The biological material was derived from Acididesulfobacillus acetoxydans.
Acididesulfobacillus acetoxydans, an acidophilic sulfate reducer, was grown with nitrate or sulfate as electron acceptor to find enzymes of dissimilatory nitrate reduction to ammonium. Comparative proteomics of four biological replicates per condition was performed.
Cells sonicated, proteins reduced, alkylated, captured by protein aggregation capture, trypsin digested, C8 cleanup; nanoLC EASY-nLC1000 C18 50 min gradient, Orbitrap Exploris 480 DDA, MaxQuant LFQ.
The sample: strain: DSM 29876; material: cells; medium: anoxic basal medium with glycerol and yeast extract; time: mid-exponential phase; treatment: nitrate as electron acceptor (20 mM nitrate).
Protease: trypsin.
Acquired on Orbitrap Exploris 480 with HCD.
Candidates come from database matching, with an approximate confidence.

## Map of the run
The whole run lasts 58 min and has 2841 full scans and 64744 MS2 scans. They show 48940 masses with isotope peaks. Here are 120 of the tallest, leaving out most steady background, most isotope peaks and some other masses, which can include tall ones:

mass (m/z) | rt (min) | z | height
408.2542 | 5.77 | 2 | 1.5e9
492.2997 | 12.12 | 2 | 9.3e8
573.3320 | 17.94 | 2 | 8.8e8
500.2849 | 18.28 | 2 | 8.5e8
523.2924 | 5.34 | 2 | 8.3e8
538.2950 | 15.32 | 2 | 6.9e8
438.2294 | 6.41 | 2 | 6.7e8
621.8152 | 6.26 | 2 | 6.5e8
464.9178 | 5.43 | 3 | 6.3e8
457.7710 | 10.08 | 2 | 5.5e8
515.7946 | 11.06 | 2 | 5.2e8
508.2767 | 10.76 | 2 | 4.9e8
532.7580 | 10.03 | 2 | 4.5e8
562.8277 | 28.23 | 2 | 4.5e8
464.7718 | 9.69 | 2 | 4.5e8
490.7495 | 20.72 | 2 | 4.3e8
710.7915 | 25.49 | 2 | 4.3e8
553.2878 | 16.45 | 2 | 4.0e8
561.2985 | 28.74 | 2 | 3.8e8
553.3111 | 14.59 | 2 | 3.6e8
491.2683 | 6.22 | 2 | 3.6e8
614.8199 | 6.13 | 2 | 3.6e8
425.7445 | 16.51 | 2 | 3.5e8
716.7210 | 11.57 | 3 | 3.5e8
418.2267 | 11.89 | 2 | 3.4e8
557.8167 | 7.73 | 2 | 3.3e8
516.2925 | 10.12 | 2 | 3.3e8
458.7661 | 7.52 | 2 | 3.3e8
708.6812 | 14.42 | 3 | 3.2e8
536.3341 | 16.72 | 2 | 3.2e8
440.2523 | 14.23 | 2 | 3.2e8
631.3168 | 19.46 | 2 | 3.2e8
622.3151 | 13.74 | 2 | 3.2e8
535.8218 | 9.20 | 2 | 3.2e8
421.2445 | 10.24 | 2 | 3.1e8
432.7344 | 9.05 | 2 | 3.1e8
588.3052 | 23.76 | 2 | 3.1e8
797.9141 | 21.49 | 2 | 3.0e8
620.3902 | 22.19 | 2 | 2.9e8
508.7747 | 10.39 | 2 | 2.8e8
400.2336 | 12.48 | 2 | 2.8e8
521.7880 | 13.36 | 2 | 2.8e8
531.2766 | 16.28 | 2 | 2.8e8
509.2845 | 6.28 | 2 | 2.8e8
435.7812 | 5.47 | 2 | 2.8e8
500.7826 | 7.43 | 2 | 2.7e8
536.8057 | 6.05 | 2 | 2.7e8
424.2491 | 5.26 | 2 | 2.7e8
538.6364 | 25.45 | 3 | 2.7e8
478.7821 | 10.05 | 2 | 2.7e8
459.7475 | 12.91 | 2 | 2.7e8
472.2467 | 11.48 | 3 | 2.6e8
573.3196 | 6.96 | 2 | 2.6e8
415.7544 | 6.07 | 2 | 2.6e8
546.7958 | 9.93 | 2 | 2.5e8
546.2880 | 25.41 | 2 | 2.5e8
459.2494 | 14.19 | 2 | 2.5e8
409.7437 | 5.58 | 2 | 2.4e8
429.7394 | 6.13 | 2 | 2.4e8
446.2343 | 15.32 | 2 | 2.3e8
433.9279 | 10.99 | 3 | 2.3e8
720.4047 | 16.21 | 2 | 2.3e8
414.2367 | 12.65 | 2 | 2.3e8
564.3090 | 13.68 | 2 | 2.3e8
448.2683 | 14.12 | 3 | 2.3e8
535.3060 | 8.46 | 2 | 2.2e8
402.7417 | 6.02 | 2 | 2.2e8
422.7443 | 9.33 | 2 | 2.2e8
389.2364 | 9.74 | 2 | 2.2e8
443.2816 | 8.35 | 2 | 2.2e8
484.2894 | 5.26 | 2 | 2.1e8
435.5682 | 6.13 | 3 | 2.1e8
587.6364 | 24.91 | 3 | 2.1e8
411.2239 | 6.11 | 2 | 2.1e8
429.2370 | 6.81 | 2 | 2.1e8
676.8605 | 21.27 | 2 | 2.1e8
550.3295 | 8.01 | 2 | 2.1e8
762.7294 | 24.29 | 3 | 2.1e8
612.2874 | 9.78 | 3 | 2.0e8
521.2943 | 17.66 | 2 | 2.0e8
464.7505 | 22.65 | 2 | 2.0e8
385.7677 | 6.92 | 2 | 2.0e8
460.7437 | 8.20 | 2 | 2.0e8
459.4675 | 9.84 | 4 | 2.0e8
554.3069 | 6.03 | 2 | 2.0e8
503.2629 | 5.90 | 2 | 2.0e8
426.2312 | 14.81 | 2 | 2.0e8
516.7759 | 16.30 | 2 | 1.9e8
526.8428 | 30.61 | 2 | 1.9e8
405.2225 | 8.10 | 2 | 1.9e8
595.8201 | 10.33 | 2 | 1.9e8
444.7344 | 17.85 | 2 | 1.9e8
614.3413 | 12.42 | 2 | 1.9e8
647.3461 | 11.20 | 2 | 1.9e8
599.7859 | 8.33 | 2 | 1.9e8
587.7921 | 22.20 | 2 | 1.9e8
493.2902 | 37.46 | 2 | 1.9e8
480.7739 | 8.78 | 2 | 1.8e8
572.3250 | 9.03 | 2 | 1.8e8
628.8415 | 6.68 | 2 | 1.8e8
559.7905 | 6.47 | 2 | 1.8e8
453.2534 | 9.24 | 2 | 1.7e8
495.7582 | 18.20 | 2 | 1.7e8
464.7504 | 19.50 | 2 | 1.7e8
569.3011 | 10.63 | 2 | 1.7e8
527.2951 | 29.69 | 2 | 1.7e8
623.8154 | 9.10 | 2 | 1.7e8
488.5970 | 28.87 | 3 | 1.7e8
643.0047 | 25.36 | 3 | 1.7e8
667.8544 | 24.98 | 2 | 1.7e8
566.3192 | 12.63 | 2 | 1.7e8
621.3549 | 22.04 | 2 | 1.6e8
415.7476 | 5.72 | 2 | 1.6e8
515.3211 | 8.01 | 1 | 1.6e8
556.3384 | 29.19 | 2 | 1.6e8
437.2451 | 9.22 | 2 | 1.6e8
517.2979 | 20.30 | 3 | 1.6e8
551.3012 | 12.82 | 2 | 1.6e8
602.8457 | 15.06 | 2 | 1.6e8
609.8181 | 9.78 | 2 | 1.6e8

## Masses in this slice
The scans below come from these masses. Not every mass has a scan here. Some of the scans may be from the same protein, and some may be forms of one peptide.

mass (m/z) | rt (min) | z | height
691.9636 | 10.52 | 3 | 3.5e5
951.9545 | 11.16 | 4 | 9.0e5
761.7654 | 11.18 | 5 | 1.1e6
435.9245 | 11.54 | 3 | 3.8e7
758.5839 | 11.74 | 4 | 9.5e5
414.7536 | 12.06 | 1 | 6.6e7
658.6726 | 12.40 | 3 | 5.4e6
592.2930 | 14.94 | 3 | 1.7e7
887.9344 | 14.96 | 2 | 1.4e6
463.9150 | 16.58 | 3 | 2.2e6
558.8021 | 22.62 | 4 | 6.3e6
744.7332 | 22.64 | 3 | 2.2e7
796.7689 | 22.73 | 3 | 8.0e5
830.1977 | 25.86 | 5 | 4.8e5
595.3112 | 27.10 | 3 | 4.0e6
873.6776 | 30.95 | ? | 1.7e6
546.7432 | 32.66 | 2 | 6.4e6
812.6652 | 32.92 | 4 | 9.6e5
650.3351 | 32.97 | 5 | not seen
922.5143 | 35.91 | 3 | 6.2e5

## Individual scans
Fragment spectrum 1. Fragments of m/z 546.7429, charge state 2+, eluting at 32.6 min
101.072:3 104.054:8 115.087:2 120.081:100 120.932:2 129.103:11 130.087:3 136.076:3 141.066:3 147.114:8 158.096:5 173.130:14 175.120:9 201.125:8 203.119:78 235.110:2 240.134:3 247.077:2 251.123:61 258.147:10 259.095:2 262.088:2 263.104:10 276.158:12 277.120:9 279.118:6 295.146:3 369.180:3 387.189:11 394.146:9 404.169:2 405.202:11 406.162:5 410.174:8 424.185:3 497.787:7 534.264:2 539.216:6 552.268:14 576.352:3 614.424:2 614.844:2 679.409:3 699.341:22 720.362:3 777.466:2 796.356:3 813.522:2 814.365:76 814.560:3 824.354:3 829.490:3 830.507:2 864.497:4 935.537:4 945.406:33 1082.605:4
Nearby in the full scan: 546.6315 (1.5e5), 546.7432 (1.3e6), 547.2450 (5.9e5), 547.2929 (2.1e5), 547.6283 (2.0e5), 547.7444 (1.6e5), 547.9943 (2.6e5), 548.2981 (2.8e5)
Identified fragments:
- 147.114: y1
- 276.158: y2
- 405.202: y3
- 552.268: y4
- 699.341: y5
- 814.365: y6
- 945.406: y7
- 279.118: b2
- 394.146: b3
- 129.103: y1-H2O
- 130.087: y1-NH3
- 258.147: y2-H2O
- 387.189: y3-H2O
- 534.264: y4-H2O
- 796.356: y6-H2O
- 251.123: a2
- 235.110: internal-DF-CO
- 247.077: internal-MD
- 259.095: internal-EE
- 263.104: internal-DF
- 277.120: internal-FE
- 295.146: internal-FF
- 406.162: internal-FEE
- 410.174: internal-DFF
- 539.216: internal-DFFE
- 104.054: imm(M)
- 120.081: imm(F)
Putative peptide: FMDFFEEK (confidence 99%)
Another precursor seems to contribute: SLNNQFASFIDKVR [z=3] - y1 175.120, b2 201.125, y6 777.466, y7 864.497, y8 935.537, y9 1082.605

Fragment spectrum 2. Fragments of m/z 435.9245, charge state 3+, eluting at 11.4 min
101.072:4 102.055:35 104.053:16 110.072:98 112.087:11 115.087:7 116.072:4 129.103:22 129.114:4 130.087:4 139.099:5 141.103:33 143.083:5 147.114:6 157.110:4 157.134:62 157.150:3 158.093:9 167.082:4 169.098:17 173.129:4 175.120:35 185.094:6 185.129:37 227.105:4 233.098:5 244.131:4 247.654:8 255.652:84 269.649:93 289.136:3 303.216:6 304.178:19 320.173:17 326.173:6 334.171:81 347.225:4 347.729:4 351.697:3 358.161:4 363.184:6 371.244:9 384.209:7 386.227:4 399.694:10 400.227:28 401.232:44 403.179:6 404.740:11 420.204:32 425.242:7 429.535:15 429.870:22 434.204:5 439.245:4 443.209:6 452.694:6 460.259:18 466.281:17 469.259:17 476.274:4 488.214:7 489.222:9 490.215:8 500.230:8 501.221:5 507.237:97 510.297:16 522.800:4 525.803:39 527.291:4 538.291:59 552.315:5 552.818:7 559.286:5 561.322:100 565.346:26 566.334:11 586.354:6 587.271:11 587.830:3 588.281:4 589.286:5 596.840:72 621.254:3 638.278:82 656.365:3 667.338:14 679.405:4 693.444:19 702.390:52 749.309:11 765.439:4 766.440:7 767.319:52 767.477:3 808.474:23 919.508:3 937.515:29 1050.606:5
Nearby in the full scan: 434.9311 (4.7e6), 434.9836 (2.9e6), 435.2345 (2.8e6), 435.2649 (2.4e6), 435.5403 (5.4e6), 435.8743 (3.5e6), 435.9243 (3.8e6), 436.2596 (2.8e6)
Identified fragments:
- 175.120: y1
- 303.216: y2
- 466.281: y3
- 565.346: y4
- 693.444: y5
- 347.225: y5²⁺
- 808.474: y6
- 404.740: y6²⁺
- 937.515: y7
- 469.259: y7²⁺
- 1050.606: y8
- 525.803: y8²⁺
- 561.322: y9²⁺
- 596.840: y10²⁺
- 185.129: b2
- 157.110: y1-H2O
- 158.093: y1-NH3
- 919.508: y7-H2O
- 460.259: y7-H2O²⁺
- 552.315: y9-H2O²⁺
- 587.830: y10-H2O²⁺
- 157.134: a2
- 358.161: internal-LED
- 102.055: imm(E)
- 112.087: imm(R-NH3)
- 129.114: imm(R)
- 552.818: y9-H2O²⁺ iso1
Putative peptide: LAALEDKVYKR (confidence 99%)
Another precursor seems to contribute: RFPHEMSGGMR [z=3] - b2 304.178, y3 363.184, b3 401.232, y4 420.204, y5 507.237, b4 538.291, y6 638.278, b5 667.338, y7 767.319

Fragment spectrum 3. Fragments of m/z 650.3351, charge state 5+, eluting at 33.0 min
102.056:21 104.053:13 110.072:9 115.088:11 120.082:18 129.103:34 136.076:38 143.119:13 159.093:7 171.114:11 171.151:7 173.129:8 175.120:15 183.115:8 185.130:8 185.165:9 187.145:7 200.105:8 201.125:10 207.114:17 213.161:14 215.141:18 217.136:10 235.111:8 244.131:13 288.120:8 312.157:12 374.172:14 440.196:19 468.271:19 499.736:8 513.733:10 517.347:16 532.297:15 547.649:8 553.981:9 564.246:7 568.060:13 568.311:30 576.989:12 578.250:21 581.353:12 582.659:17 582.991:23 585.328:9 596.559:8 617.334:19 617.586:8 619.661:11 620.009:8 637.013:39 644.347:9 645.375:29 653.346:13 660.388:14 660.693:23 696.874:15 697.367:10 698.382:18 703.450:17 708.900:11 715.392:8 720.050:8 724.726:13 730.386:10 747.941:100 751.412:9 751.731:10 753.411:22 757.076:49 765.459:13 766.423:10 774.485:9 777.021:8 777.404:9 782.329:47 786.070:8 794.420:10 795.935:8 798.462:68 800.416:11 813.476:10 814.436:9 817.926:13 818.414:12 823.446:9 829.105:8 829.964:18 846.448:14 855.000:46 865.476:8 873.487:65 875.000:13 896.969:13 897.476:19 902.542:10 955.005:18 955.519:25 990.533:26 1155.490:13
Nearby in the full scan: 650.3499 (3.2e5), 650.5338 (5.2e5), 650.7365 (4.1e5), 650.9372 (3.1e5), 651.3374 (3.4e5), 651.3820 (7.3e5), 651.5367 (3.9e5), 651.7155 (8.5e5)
Identified fragments:
- 175.120: y1
- 517.347: y4
- 703.450: y6
- 774.485: y7
- 902.542: y9
- 708.900: y13²⁺
- 829.964: y15²⁺
- 873.487: y16²⁺
- 582.659: y16³⁺
- 955.005: y17²⁺
- 637.013: y17³⁺
- 990.533: y18²⁺
- 660.693: y18³⁺
- 698.382: y19³⁺
- 200.105: b2
- 782.329: b7
- 440.196: b8²⁺
- 513.733: b9²⁺
- 1155.490: b10
- 578.250: b10²⁺
- 288.120: internal-ETG
- 374.172: internal-EPF
- 102.056: imm(E)
- 104.053: imm(M)
- 110.072: imm(H)
- 120.082: imm(F)
- 136.076: imm(Y)
- 582.991: y16³⁺ iso1
Putative peptide: AQMHQGEPFELAYSEIQRETGAASVTLKR (confidence 99%)

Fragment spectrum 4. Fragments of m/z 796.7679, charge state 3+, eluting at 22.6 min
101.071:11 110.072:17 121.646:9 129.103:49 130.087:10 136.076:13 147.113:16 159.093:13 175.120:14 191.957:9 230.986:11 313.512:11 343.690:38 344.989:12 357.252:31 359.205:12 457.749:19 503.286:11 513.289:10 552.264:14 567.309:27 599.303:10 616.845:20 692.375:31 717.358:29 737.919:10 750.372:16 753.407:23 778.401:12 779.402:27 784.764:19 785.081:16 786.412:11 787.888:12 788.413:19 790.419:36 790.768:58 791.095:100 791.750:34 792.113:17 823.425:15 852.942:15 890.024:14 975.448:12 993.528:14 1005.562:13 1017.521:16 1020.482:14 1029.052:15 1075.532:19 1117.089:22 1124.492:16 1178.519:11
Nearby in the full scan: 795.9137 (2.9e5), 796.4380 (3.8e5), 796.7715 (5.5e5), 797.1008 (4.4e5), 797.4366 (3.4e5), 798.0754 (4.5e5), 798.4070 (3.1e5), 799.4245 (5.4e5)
Identified fragments:
- 175.120: y1
- 343.690: y6²⁺
- 457.749: y8²⁺
- 692.375: y12²⁺
- 1005.562: b9
- 503.286: b9²⁺
- 567.309: b10²⁺
- 616.845: b11²⁺
- 737.919: b13²⁺
- 790.768: precursor-H2O³⁺
- 791.095: precursor-NH3³⁺
- 101.071: imm(Q)
- 110.072: imm(H)
Putative peptide: RAIHALVEDQVLEVEPGRNSR (confidence 90%)

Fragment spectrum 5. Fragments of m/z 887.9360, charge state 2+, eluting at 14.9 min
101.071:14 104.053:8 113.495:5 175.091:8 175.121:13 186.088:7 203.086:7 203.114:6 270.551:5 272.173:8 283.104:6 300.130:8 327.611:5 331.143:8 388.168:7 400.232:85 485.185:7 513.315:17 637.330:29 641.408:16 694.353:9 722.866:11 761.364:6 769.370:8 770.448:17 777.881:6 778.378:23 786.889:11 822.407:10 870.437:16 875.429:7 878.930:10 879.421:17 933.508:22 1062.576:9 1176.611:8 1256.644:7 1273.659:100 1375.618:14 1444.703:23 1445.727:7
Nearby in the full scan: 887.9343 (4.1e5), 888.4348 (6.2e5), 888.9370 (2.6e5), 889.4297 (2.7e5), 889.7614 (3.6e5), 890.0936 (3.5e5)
Identified fragments:
- 175.121: y1
- 400.232: y4
- 513.315: y5
- 641.408: y6
- 770.448: y7
- 933.508: y8
- 1062.576: y9
- 1176.611: y10
- 1273.659: y11
- 637.330: y11²⁺
- 694.353: y12²⁺
- 1444.703: y13
- 722.866: y13²⁺
- 786.889: y14²⁺
- 822.407: y15²⁺
- 203.086: b2
- 331.143: b3
- 388.168: b4
- 1375.618: b12
- 1256.644: y11-NH3
- 777.881: y14-H2O²⁺
- 778.378: y14-NH3²⁺
- 485.185: b5-NH3
- 175.091: a2
- 878.930: precursor-H2O²⁺
- 879.421: precursor-NH3²⁺
- 186.088: internal-QG
- 300.130: internal-QGN
- 101.071: imm(Q)
- 104.053: imm(M)
Putative peptide: MAQGNPNEYEKLPGAR (confidence 99%)

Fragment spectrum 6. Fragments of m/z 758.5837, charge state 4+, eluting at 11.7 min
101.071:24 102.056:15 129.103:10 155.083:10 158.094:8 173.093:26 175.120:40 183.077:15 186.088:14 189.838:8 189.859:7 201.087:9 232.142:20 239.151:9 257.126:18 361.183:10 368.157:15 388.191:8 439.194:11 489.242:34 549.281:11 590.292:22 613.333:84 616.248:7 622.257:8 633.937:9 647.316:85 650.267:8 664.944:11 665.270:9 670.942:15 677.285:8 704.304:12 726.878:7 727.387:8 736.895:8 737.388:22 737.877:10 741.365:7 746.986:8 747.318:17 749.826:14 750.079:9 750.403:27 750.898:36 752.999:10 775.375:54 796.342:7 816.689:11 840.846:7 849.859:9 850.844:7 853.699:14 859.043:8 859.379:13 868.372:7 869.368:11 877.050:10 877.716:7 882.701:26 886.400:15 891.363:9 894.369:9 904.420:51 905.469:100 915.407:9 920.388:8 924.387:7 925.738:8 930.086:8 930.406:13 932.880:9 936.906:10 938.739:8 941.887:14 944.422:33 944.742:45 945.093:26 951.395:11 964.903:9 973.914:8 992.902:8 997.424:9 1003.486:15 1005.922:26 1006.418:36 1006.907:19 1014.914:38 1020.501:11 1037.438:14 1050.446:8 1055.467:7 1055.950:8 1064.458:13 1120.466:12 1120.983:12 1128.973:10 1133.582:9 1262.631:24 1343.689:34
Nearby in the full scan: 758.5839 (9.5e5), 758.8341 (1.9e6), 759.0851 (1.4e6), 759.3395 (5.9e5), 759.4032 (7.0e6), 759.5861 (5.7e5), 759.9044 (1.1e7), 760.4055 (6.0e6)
Identified fragments:
- 175.120: y1
- 232.142: y2
- 361.183: y3
- 489.242: y5
- 590.292: y6
- 647.316: y7
- 775.375: y8
- 388.191: y8²⁺
- 904.420: y9
- 1003.486: y10
- 850.844: y16²⁺
- 894.369: y17²⁺
- 1037.438: y21²⁺
- 859.043: y25³⁺
- 944.422: y28³⁺
- 201.087: b2
- 1014.914: b20²⁺
- 1064.458: b21²⁺
- 1128.973: b22²⁺
- 158.094: y1-NH3
- 886.400: y9-H2O
- 964.903: y19-NH3²⁺
- 183.077: b2-H2O
- 368.157: b4-H2O
- 439.194: b5-H2O
- 840.846: b17-H2O²⁺
- 891.363: b18-H2O²⁺
- 941.887: b19-H2O²⁺
- 1005.922: b20-H2O²⁺
- 1006.418: b20-NH3²⁺
- 1055.950: b21-NH3²⁺
- 1120.466: b22-NH3²⁺
- 102.056: a1
- 173.093: a2
- 186.088: internal-GQ
- 257.126: internal-AGQ
- 101.071: imm(Q)
- 859.379: y25³⁺ iso1
Putative peptide: EAGQAQMNKGAGTSAEETTQVEQGTGAEGR with a calcium ion in place of two protons (+37.947 Da) (unlocalised) (confidence 90%)

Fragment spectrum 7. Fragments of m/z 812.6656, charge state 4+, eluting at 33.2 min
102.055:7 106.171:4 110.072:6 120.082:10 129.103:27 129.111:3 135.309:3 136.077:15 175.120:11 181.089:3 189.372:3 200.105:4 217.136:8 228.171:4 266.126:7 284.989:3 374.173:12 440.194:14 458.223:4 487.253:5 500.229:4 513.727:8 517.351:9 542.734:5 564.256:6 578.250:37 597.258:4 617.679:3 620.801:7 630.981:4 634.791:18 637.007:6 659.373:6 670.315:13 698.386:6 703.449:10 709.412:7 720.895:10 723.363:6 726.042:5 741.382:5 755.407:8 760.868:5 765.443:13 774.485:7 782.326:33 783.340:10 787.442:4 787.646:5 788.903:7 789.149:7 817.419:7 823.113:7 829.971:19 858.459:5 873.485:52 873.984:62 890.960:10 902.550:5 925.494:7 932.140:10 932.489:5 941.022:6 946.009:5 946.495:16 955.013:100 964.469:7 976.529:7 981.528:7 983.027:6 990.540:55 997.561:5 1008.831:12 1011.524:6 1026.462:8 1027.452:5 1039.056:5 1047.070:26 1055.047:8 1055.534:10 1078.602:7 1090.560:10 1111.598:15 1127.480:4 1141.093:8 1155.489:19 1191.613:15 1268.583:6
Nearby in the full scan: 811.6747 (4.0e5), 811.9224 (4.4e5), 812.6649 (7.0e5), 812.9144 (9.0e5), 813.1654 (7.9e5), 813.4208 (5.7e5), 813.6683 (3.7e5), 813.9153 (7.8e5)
The same neutral mass as scan 3, at another charge and at about the same time. The peaks in common include that scan's y7, y9, y15²⁺, y16²⁺, y17²⁺, y17³⁺, y18²⁺ and y19³⁺.
Identified fragments:
- 175.120: y1
- 517.351: y4
- 703.449: y6
- 774.485: y7
- 902.550: y9
- 765.443: y14²⁺
- 829.971: y15²⁺
- 873.485: y16²⁺
- 955.013: y17²⁺
- 637.007: y17³⁺
- 990.540: y18²⁺
- 1047.070: y19²⁺
- 698.386: y19³⁺
- 1111.598: y20²⁺
- 200.105: b2
- 782.326: b7
- 440.194: b8²⁺
- 1026.462: b9
- 513.727: b9²⁺
- 1155.489: b10
- 578.250: b10²⁺
- 1268.583: b11
- 634.791: b11²⁺
- 670.315: b12²⁺
- 946.009: y17-H2O²⁺
- 946.495: y17-NH3²⁺
- 981.528: y18-H2O²⁺
- 266.126: internal-HQ
- 374.173: internal-EPF
- 458.223: internal-SEIQ
- 487.253: internal-PFEL
- 102.055: imm(E)
- 110.072: imm(H)
- 120.082: imm(F)
- 136.077: imm(Y)
- 873.984: y16²⁺ iso1
Putative peptide: AQMHQGEPFELAYSEIQRETGAASVTLKR (confidence 99%)

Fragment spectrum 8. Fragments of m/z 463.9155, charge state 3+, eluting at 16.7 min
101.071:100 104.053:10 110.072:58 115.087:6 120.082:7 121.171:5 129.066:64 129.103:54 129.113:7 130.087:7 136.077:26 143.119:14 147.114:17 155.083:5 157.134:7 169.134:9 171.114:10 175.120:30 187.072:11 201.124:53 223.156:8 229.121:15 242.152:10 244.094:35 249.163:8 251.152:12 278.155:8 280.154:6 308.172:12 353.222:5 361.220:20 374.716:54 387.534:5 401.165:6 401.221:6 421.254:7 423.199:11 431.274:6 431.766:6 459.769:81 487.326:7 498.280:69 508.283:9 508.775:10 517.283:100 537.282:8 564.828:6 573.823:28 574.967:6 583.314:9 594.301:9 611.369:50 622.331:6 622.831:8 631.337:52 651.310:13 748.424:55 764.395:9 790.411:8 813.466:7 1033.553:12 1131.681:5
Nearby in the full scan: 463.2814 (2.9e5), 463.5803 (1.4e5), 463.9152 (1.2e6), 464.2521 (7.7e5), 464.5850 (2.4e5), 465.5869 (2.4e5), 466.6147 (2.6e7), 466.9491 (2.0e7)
Identified fragments:
- 175.120: y1
- 361.220: y3
- 498.280: y4
- 611.369: y5
- 748.424: y6
- 374.716: y6²⁺
- 459.769: y8²⁺
- 1033.553: y9
- 517.283: y9²⁺
- 573.823: y10²⁺
- 631.337: y11²⁺
- 129.066: b2
- 244.094: b3
- 622.331: y11-H2O²⁺
- 622.831: y11-NH3²⁺
- 101.071: a2
- 143.119: internal-GI-CO
- 171.114: internal-GI
- 187.072: internal-AD
- 201.124: internal-DI-CO
- 223.156: internal-IH-CO
- 229.121: internal-DI
- 251.152: internal-IH
- 308.172: internal-GIH
- 421.254: internal-GIHI
- 423.199: internal-DGIH
- 110.072: imm(H)
- 129.113: imm(R)
Putative peptide: GADIDGIHIHSVR (confidence 99%)

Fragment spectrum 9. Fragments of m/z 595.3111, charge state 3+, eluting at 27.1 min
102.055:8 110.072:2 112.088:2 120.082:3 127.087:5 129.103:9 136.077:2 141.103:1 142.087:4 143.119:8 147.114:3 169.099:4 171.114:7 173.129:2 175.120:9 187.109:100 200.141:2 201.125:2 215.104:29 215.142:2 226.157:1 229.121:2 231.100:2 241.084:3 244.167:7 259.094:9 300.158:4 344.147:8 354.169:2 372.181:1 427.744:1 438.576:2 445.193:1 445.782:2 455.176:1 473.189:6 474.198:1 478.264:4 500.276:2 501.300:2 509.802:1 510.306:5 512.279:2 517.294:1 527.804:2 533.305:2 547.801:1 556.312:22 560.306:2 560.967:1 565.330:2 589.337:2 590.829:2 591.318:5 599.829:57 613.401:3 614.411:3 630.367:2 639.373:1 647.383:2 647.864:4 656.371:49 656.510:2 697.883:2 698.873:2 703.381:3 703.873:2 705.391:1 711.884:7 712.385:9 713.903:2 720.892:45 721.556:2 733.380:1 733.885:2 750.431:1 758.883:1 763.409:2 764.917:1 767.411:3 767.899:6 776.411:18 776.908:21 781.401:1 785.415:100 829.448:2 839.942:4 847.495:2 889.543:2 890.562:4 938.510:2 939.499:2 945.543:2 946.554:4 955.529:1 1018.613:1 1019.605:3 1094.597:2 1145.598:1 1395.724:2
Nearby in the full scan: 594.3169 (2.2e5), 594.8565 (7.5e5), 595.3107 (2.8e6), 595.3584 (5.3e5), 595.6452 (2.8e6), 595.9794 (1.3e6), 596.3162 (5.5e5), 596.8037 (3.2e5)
Identified fragments:
- 175.120: y1
- 427.744: y6²⁺
- 955.529: y7
- 478.264: y7²⁺
- 527.804: y8²⁺
- 556.312: y9²⁺
- 599.829: y10²⁺
- 656.371: y11²⁺
- 720.892: y12²⁺
- 785.415: y13²⁺
- 215.104: b2
- 344.147: b3
- 473.189: b4
- 500.276: y3-NH3
- 1094.597: y9-NH3
- 547.801: y9-NH3²⁺
- 590.829: y10-H2O²⁺
- 591.318: y10-NH3²⁺
- 647.864: y11-NH3²⁺
- 711.884: y12-H2O²⁺
- 712.385: y12-NH3²⁺
- 776.411: y13-H2O²⁺
- 776.908: y13-NH3²⁺
- 455.176: b4-H2O
- 187.109: a2
- 445.193: a4
- 173.129: internal-LS-CO
- 201.125: internal-LS
- 229.121: internal-VE
- 231.100: internal-EE-CO
- 241.084: internal-EE-H2O
- 259.094: internal-EE
- 354.169: internal-EEL-H2O
- 372.181: internal-EEL
- 102.055: imm(E)
- 110.072: imm(H)
- 112.088: imm(R-NH3)
Putative peptide: DVEELSGVTSHLWRR (confidence 99%)

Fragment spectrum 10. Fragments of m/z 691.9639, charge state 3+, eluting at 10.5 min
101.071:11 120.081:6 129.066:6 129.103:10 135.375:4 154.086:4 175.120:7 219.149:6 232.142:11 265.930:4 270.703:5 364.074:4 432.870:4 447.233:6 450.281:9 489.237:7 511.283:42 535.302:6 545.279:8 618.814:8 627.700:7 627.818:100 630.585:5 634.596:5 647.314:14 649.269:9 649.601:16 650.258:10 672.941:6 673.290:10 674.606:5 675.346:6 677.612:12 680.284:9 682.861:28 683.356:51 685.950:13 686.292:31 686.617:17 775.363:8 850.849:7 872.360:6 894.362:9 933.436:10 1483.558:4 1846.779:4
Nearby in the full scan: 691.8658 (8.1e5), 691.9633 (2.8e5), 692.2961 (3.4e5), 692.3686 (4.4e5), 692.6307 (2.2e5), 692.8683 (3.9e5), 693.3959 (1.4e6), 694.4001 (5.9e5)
Identified fragments:
- 175.120: y1
- 232.142: y2
- 489.237: y5
- 647.314: y7
- 775.363: y8
- 686.292: y13²⁺
- 850.849: y16²⁺
- 894.362: y17²⁺
- 649.269: y19³⁺
- 129.066: b2
- 101.071: a2
- 685.950: precursor-H2O³⁺
- 649.601: y19³⁺ iso1
Putative peptide: GAGTSAEETTQVEQGTGAEGR plus a calcium ion in place of two protons (+37.947 Da), site not determined (confidence 40%)

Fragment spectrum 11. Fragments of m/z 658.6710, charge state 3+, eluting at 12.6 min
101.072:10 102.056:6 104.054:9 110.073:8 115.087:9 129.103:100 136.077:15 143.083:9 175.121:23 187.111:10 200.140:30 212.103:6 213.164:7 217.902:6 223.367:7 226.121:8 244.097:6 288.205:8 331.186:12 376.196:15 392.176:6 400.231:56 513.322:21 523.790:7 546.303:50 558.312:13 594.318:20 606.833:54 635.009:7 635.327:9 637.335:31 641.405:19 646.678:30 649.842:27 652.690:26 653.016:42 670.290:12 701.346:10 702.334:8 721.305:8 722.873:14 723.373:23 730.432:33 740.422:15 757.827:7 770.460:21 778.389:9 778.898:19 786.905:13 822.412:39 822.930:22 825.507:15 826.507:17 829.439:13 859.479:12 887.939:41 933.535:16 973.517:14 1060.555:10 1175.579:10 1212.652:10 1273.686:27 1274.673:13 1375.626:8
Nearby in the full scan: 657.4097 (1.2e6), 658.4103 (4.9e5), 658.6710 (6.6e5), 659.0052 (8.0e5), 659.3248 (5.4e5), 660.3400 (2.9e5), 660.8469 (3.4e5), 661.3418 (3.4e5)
Relative to scan 5, this peptide measures about 199.13 Da heavier. Recurring here: scan 5's y5, y6, y7, y11, y11²⁺, y13²⁺, y14²⁺ and y15²⁺.
Identified fragments:
- 175.121: y1
- 400.231: y4
- 513.322: y5
- 641.405: y6
- 770.460: y7
- 933.535: y8
- 1273.686: y11
- 637.335: y11²⁺
- 722.873: y13²⁺
- 786.905: y14²⁺
- 822.412: y15²⁺
- 887.939: y16²⁺
- 200.140: b2
- 331.186: b3
- 701.346: b7
- 778.389: y14-NH3²⁺
- 778.898: b14-H2O²⁺
- 226.121: internal-PGA
- 101.072: imm(Q)
- 102.056: imm(E)
- 104.054: imm(M)
- 136.077: imm(Y)
- 723.373: y13²⁺ iso1
Putative peptide: AKMAQGNPNEYEKLPGAR (confidence 99%)
Another precursor seems to contribute: AADSNEALGINSR [z=2] - b2 143.083, y3 376.196, y5 546.303, y7 730.432, y9 973.517, y10 1060.555, y11 1175.579

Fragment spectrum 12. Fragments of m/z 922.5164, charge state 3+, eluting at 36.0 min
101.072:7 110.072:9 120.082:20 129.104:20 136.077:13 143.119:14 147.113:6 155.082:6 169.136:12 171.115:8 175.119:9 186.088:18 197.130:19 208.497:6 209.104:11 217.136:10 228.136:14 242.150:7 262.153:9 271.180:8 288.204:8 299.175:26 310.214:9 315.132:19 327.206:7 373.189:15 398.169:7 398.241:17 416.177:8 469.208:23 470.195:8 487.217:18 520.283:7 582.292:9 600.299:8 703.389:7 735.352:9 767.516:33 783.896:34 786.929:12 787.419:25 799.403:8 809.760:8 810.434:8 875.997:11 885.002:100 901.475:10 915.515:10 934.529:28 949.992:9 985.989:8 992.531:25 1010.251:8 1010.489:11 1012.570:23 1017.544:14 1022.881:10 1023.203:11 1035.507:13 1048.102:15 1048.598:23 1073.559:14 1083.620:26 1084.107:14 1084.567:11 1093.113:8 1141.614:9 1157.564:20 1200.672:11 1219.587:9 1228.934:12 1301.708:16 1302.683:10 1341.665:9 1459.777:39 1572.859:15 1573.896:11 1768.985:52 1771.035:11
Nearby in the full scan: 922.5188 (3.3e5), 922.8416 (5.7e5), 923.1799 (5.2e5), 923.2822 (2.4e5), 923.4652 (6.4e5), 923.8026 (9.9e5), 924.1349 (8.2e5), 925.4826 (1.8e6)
Identified fragments:
- 175.119: y1
- 288.204: y2
- 915.515: y8
- 1200.672: y11
- 1301.708: y12
- 1459.777: y14
- 1572.859: y15
- 786.929: y15²⁺
- 1768.985: y17
- 885.002: y17²⁺
- 934.529: y18²⁺
- 1012.570: y20²⁺
- 1048.102: y21²⁺
- 1083.620: y22²⁺
- 186.088: b2
- 315.132: b3
- 416.177: b4
- 487.217: b5
- 600.299: b6
- 799.403: b9
- 271.180: y2-NH3
- 875.997: y17-H2O²⁺
- 398.169: b4-H2O
- 469.208: b5-H2O
- 470.195: b5-NH3
- 582.292: b6-H2O
- 143.119: internal-IG-CO
- 169.136: internal-VP-CO
- 171.115: internal-IG
- 197.130: internal-VP
- 228.136: internal-AGV
- 299.175: internal-AAGV
- 310.214: internal-PVI
- 327.206: internal-AIAA
- 1048.598: y21²⁺ iso1
Putative peptide: NAETAIAAGVVPVIGTTGLDEAEIGKIR (confidence 99%)

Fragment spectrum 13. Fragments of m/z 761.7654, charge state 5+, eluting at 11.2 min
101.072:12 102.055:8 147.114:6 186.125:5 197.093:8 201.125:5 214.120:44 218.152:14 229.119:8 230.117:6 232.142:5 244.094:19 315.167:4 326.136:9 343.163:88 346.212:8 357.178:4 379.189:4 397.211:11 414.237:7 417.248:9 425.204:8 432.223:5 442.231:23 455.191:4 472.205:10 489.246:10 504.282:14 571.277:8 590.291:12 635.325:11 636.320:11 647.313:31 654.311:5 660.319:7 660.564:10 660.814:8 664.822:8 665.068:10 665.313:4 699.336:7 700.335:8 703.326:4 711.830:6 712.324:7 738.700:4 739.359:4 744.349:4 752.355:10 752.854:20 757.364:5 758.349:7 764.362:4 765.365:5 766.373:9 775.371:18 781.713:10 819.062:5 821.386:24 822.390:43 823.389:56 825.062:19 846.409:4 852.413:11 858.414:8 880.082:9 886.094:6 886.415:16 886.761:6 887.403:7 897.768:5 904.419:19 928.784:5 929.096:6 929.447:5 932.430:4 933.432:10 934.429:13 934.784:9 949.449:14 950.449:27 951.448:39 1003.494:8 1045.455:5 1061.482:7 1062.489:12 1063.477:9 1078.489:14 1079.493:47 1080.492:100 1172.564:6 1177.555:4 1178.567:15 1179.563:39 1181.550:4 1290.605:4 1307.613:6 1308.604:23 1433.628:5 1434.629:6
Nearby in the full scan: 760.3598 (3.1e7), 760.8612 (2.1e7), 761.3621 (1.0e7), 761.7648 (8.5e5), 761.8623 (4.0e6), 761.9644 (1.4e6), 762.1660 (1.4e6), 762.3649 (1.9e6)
Compared with scan 6, the neutral mass is about 773.48 Da heavier. Shared peaks include scan 6's y2, y5, y6, y7, y8, y9 and y10.
Identified fragments:
- 232.142: y2
- 432.223: y4
- 489.246: y5
- 590.291: y6
- 647.313: y7
- 775.371: y8
- 904.419: y9
- 1003.494: y10
- 846.409: y25³⁺
- 357.178: b4
- 764.362: b15²⁺
- 821.386: b16²⁺
- 738.700: b23³⁺
- 781.713: b24³⁺
- 858.414: b26³⁺
- 934.784: b28³⁺
- 757.364: y8-H2O
- 379.189: y8-H2O²⁺
- 886.415: y9-H2O
- 887.403: y9-NH3
- 823.389: y16-NH3²⁺
- 102.055: a1
- 758.349: precursor-NH3⁵⁺
- 101.072: imm(Q)
Putative peptide: ELGGNGRKEAGQAQMNKGAGTSAEETTQVEQGTGAEGR (confidence 90%)

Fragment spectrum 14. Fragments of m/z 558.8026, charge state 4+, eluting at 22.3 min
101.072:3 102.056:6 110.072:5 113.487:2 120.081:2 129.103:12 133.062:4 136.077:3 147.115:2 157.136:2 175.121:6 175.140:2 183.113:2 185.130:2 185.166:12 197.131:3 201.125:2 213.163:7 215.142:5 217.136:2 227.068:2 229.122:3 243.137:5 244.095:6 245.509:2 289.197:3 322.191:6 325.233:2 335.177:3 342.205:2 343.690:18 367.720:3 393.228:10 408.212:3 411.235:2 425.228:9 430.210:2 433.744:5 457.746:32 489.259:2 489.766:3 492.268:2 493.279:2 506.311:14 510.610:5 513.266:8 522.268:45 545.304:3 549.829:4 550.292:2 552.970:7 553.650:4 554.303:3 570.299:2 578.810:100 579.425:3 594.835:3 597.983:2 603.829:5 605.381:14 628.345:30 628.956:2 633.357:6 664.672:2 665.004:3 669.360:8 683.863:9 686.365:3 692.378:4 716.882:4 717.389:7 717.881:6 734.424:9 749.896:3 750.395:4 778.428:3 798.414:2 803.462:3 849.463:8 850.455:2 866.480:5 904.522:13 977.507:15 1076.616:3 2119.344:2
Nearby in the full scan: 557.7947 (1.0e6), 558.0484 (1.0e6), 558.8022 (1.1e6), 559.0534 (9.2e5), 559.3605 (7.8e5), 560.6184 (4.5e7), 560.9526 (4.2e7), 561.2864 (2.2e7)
Compared with scan 4, this peptide measures about 156.10 Da lighter. The peaks in common include scan 4's y1, y6²⁺, y8²⁺ and y12²⁺. Moved by the same mass, divided by the ion's charge: scan 4's b9 to 849.463 (b8 here), b9²⁺ to 425.228 (b8²⁺ here), b10²⁺ to 489.259 (b9²⁺ here).
Identified fragments:
- 175.121: y1
- 686.365: y6
- 343.690: y6²⁺
- 408.212: y7²⁺
- 457.746: y8²⁺
- 522.268: y9²⁺
- 578.810: y10²⁺
- 628.345: y11²⁺
- 692.378: y12²⁺
- 749.896: y13²⁺
- 185.130: b2
- 322.191: b3
- 393.228: b4
- 506.311: b5
- 605.381: b6
- 734.424: b7
- 367.720: b7²⁺
- 849.463: b8
- 425.228: b8²⁺
- 977.507: b9
- 489.259: b9²⁺
- 335.177: y6-NH3²⁺
- 513.266: y9-H2O²⁺
- 570.299: y10-NH3²⁺
- 683.863: y12-NH3²⁺
- 157.136: a2
- 554.303: precursor-H2O⁴⁺
- 185.166: internal-LV-CO
- 201.125: internal-VE-CO
- 213.163: internal-LV
- 215.142: internal-LE-CO
- 229.122: internal-VE
- 243.137: internal-LE
- 244.095: internal-DQ
- 342.205: internal-LVE
- 101.072: imm(Q)
- 102.056: imm(E)
- 110.072: imm(H)
- 750.395: y13²⁺ iso1
Putative peptide: AIHALVEDQVLEVEPGRNSR (confidence 99%)

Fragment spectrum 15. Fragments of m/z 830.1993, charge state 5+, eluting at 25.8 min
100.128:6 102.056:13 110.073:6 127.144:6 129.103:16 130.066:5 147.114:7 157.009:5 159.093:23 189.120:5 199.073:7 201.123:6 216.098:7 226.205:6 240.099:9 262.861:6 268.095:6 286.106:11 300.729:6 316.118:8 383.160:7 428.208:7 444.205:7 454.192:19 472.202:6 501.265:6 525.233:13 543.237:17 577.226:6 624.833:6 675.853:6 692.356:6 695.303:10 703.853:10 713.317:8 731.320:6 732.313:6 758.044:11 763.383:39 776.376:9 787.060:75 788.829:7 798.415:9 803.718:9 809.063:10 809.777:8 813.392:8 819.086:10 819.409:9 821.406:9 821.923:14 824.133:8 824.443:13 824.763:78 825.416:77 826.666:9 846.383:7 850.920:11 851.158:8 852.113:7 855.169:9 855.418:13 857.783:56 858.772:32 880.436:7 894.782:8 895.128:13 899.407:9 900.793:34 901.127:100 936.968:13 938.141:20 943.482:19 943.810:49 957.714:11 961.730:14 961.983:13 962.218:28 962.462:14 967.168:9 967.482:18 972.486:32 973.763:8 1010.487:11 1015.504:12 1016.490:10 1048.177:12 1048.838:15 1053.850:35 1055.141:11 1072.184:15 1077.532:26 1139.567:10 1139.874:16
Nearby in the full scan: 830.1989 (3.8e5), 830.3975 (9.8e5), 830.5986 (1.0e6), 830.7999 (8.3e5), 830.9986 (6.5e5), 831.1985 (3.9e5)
Identified fragments:
- 147.114: y1
- 776.376: y7
- 972.486: y18²⁺
- 763.383: y22³⁺
- 787.060: y23³⁺
- 824.763: y24³⁺
- 857.783: y25³⁺
- 900.793: y26³⁺
- 943.482: y27³⁺
- 1015.504: y29³⁺
- 1053.850: y30³⁺
- 1077.532: y31³⁺
- 1139.567: y32³⁺
- 472.202: b5
- 543.237: b6
- 731.320: b8
- 129.103: y1-H2O
- 821.406: y16-NH3²⁺
- 199.073: b2-H2O
- 286.106: b3-H2O
- 383.160: b4-H2O
- 454.192: b5-H2O
- 525.233: b6-H2O
- 713.317: b8-H2O
- 899.407: b9-H2O
- 102.056: a1
- 216.098: internal-SQ
- 316.118: internal-ADE
- 159.093: imm(W)
- 901.127: y26³⁺ iso1
- 943.810: y27³⁺ iso1
Putative peptide: ESSPAASTWADESQEVLAGTGERELGGNGRKEAGQAQMNK (confidence 90%)

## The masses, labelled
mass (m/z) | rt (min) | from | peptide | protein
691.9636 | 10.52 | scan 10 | GAGTSAEETTQVEQGTGAEGR plus a calcium ion in place of two protons (+37.947 Da), site not determined (only a guess) | Uncharacterized protein (A0A8S0WFQ9), if the peptide is right
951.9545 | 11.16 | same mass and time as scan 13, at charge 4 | ELGGNGRKEAGQAQMNKGAGTSAEETTQVEQGTGAEGR | Uncharacterized protein (A0A8S0WFQ9)
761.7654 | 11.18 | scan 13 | ELGGNGRKEAGQAQMNKGAGTSAEETTQVEQGTGAEGR | Uncharacterized protein (A0A8S0WFQ9)
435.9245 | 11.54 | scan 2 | LAALEDKVYKR | Uncharacterized protein (A0A8S0WFQ9)
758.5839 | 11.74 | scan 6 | EAGQAQMNKGAGTSAEETTQVEQGTGAEGR, carrying a calcium ion in place of two protons (+37.947 Da) at an undetermined site | Uncharacterized protein (A0A8S0WFQ9)
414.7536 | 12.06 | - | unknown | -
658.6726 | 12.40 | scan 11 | AKMAQGNPNEYEKLPGAR | dapB
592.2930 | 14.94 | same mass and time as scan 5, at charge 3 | MAQGNPNEYEKLPGAR | dapB
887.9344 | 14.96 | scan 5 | MAQGNPNEYEKLPGAR | dapB
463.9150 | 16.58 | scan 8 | GADIDGIHIHSVR | dapB
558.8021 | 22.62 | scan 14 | AIHALVEDQVLEVEPGRNSR | Uncharacterized protein (A0A8S0WFQ9)
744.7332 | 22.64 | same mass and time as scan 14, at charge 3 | AIHALVEDQVLEVEPGRNSR | Uncharacterized protein (A0A8S0WFQ9)
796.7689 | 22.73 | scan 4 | RAIHALVEDQVLEVEPGRNSR | Uncharacterized protein (A0A8S0WFQ9)
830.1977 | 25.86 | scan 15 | ESSPAASTWADESQEVLAGTGERELGGNGRKEAGQAQMNK | Uncharacterized protein (A0A8S0WFQ9)
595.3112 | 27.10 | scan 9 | DVEELSGVTSHLWRR | Uncharacterized protein (A0A8S0WFQ9)
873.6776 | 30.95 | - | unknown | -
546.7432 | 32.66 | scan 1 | FMDFFEEK | Uncharacterized protein (A0A8S0WFQ9)
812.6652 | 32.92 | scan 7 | AQMHQGEPFELAYSEIQRETGAASVTLKR | Uncharacterized protein (A0A8S0WFQ9)
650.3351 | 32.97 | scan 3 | AQMHQGEPFELAYSEIQRETGAASVTLKR | Uncharacterized protein (A0A8S0WFQ9)
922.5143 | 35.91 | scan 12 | NAETAIAAGVVPVIGTTGLDEAEIGKIR | dapB

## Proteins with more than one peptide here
- Scans 1, 2, 3, 4, 6, 7, 9, 13, 14 and 15: 9 peptides of Uncharacterized protein (DEACI_1926, A0A8S0WFQ9). These scans cover residues 11-67, 96-156, 184-198 and 213-223 of its 223 residues. Scan 10 may belong here too.
- Scans 5, 8, 11 and 12: 4 peptides of 4-hydroxy-tetrahydrodipicolinate reductase (dapB, A0A8S0Y3X2). These scans cover residues 86-113 and 180-210 of its 267 residues.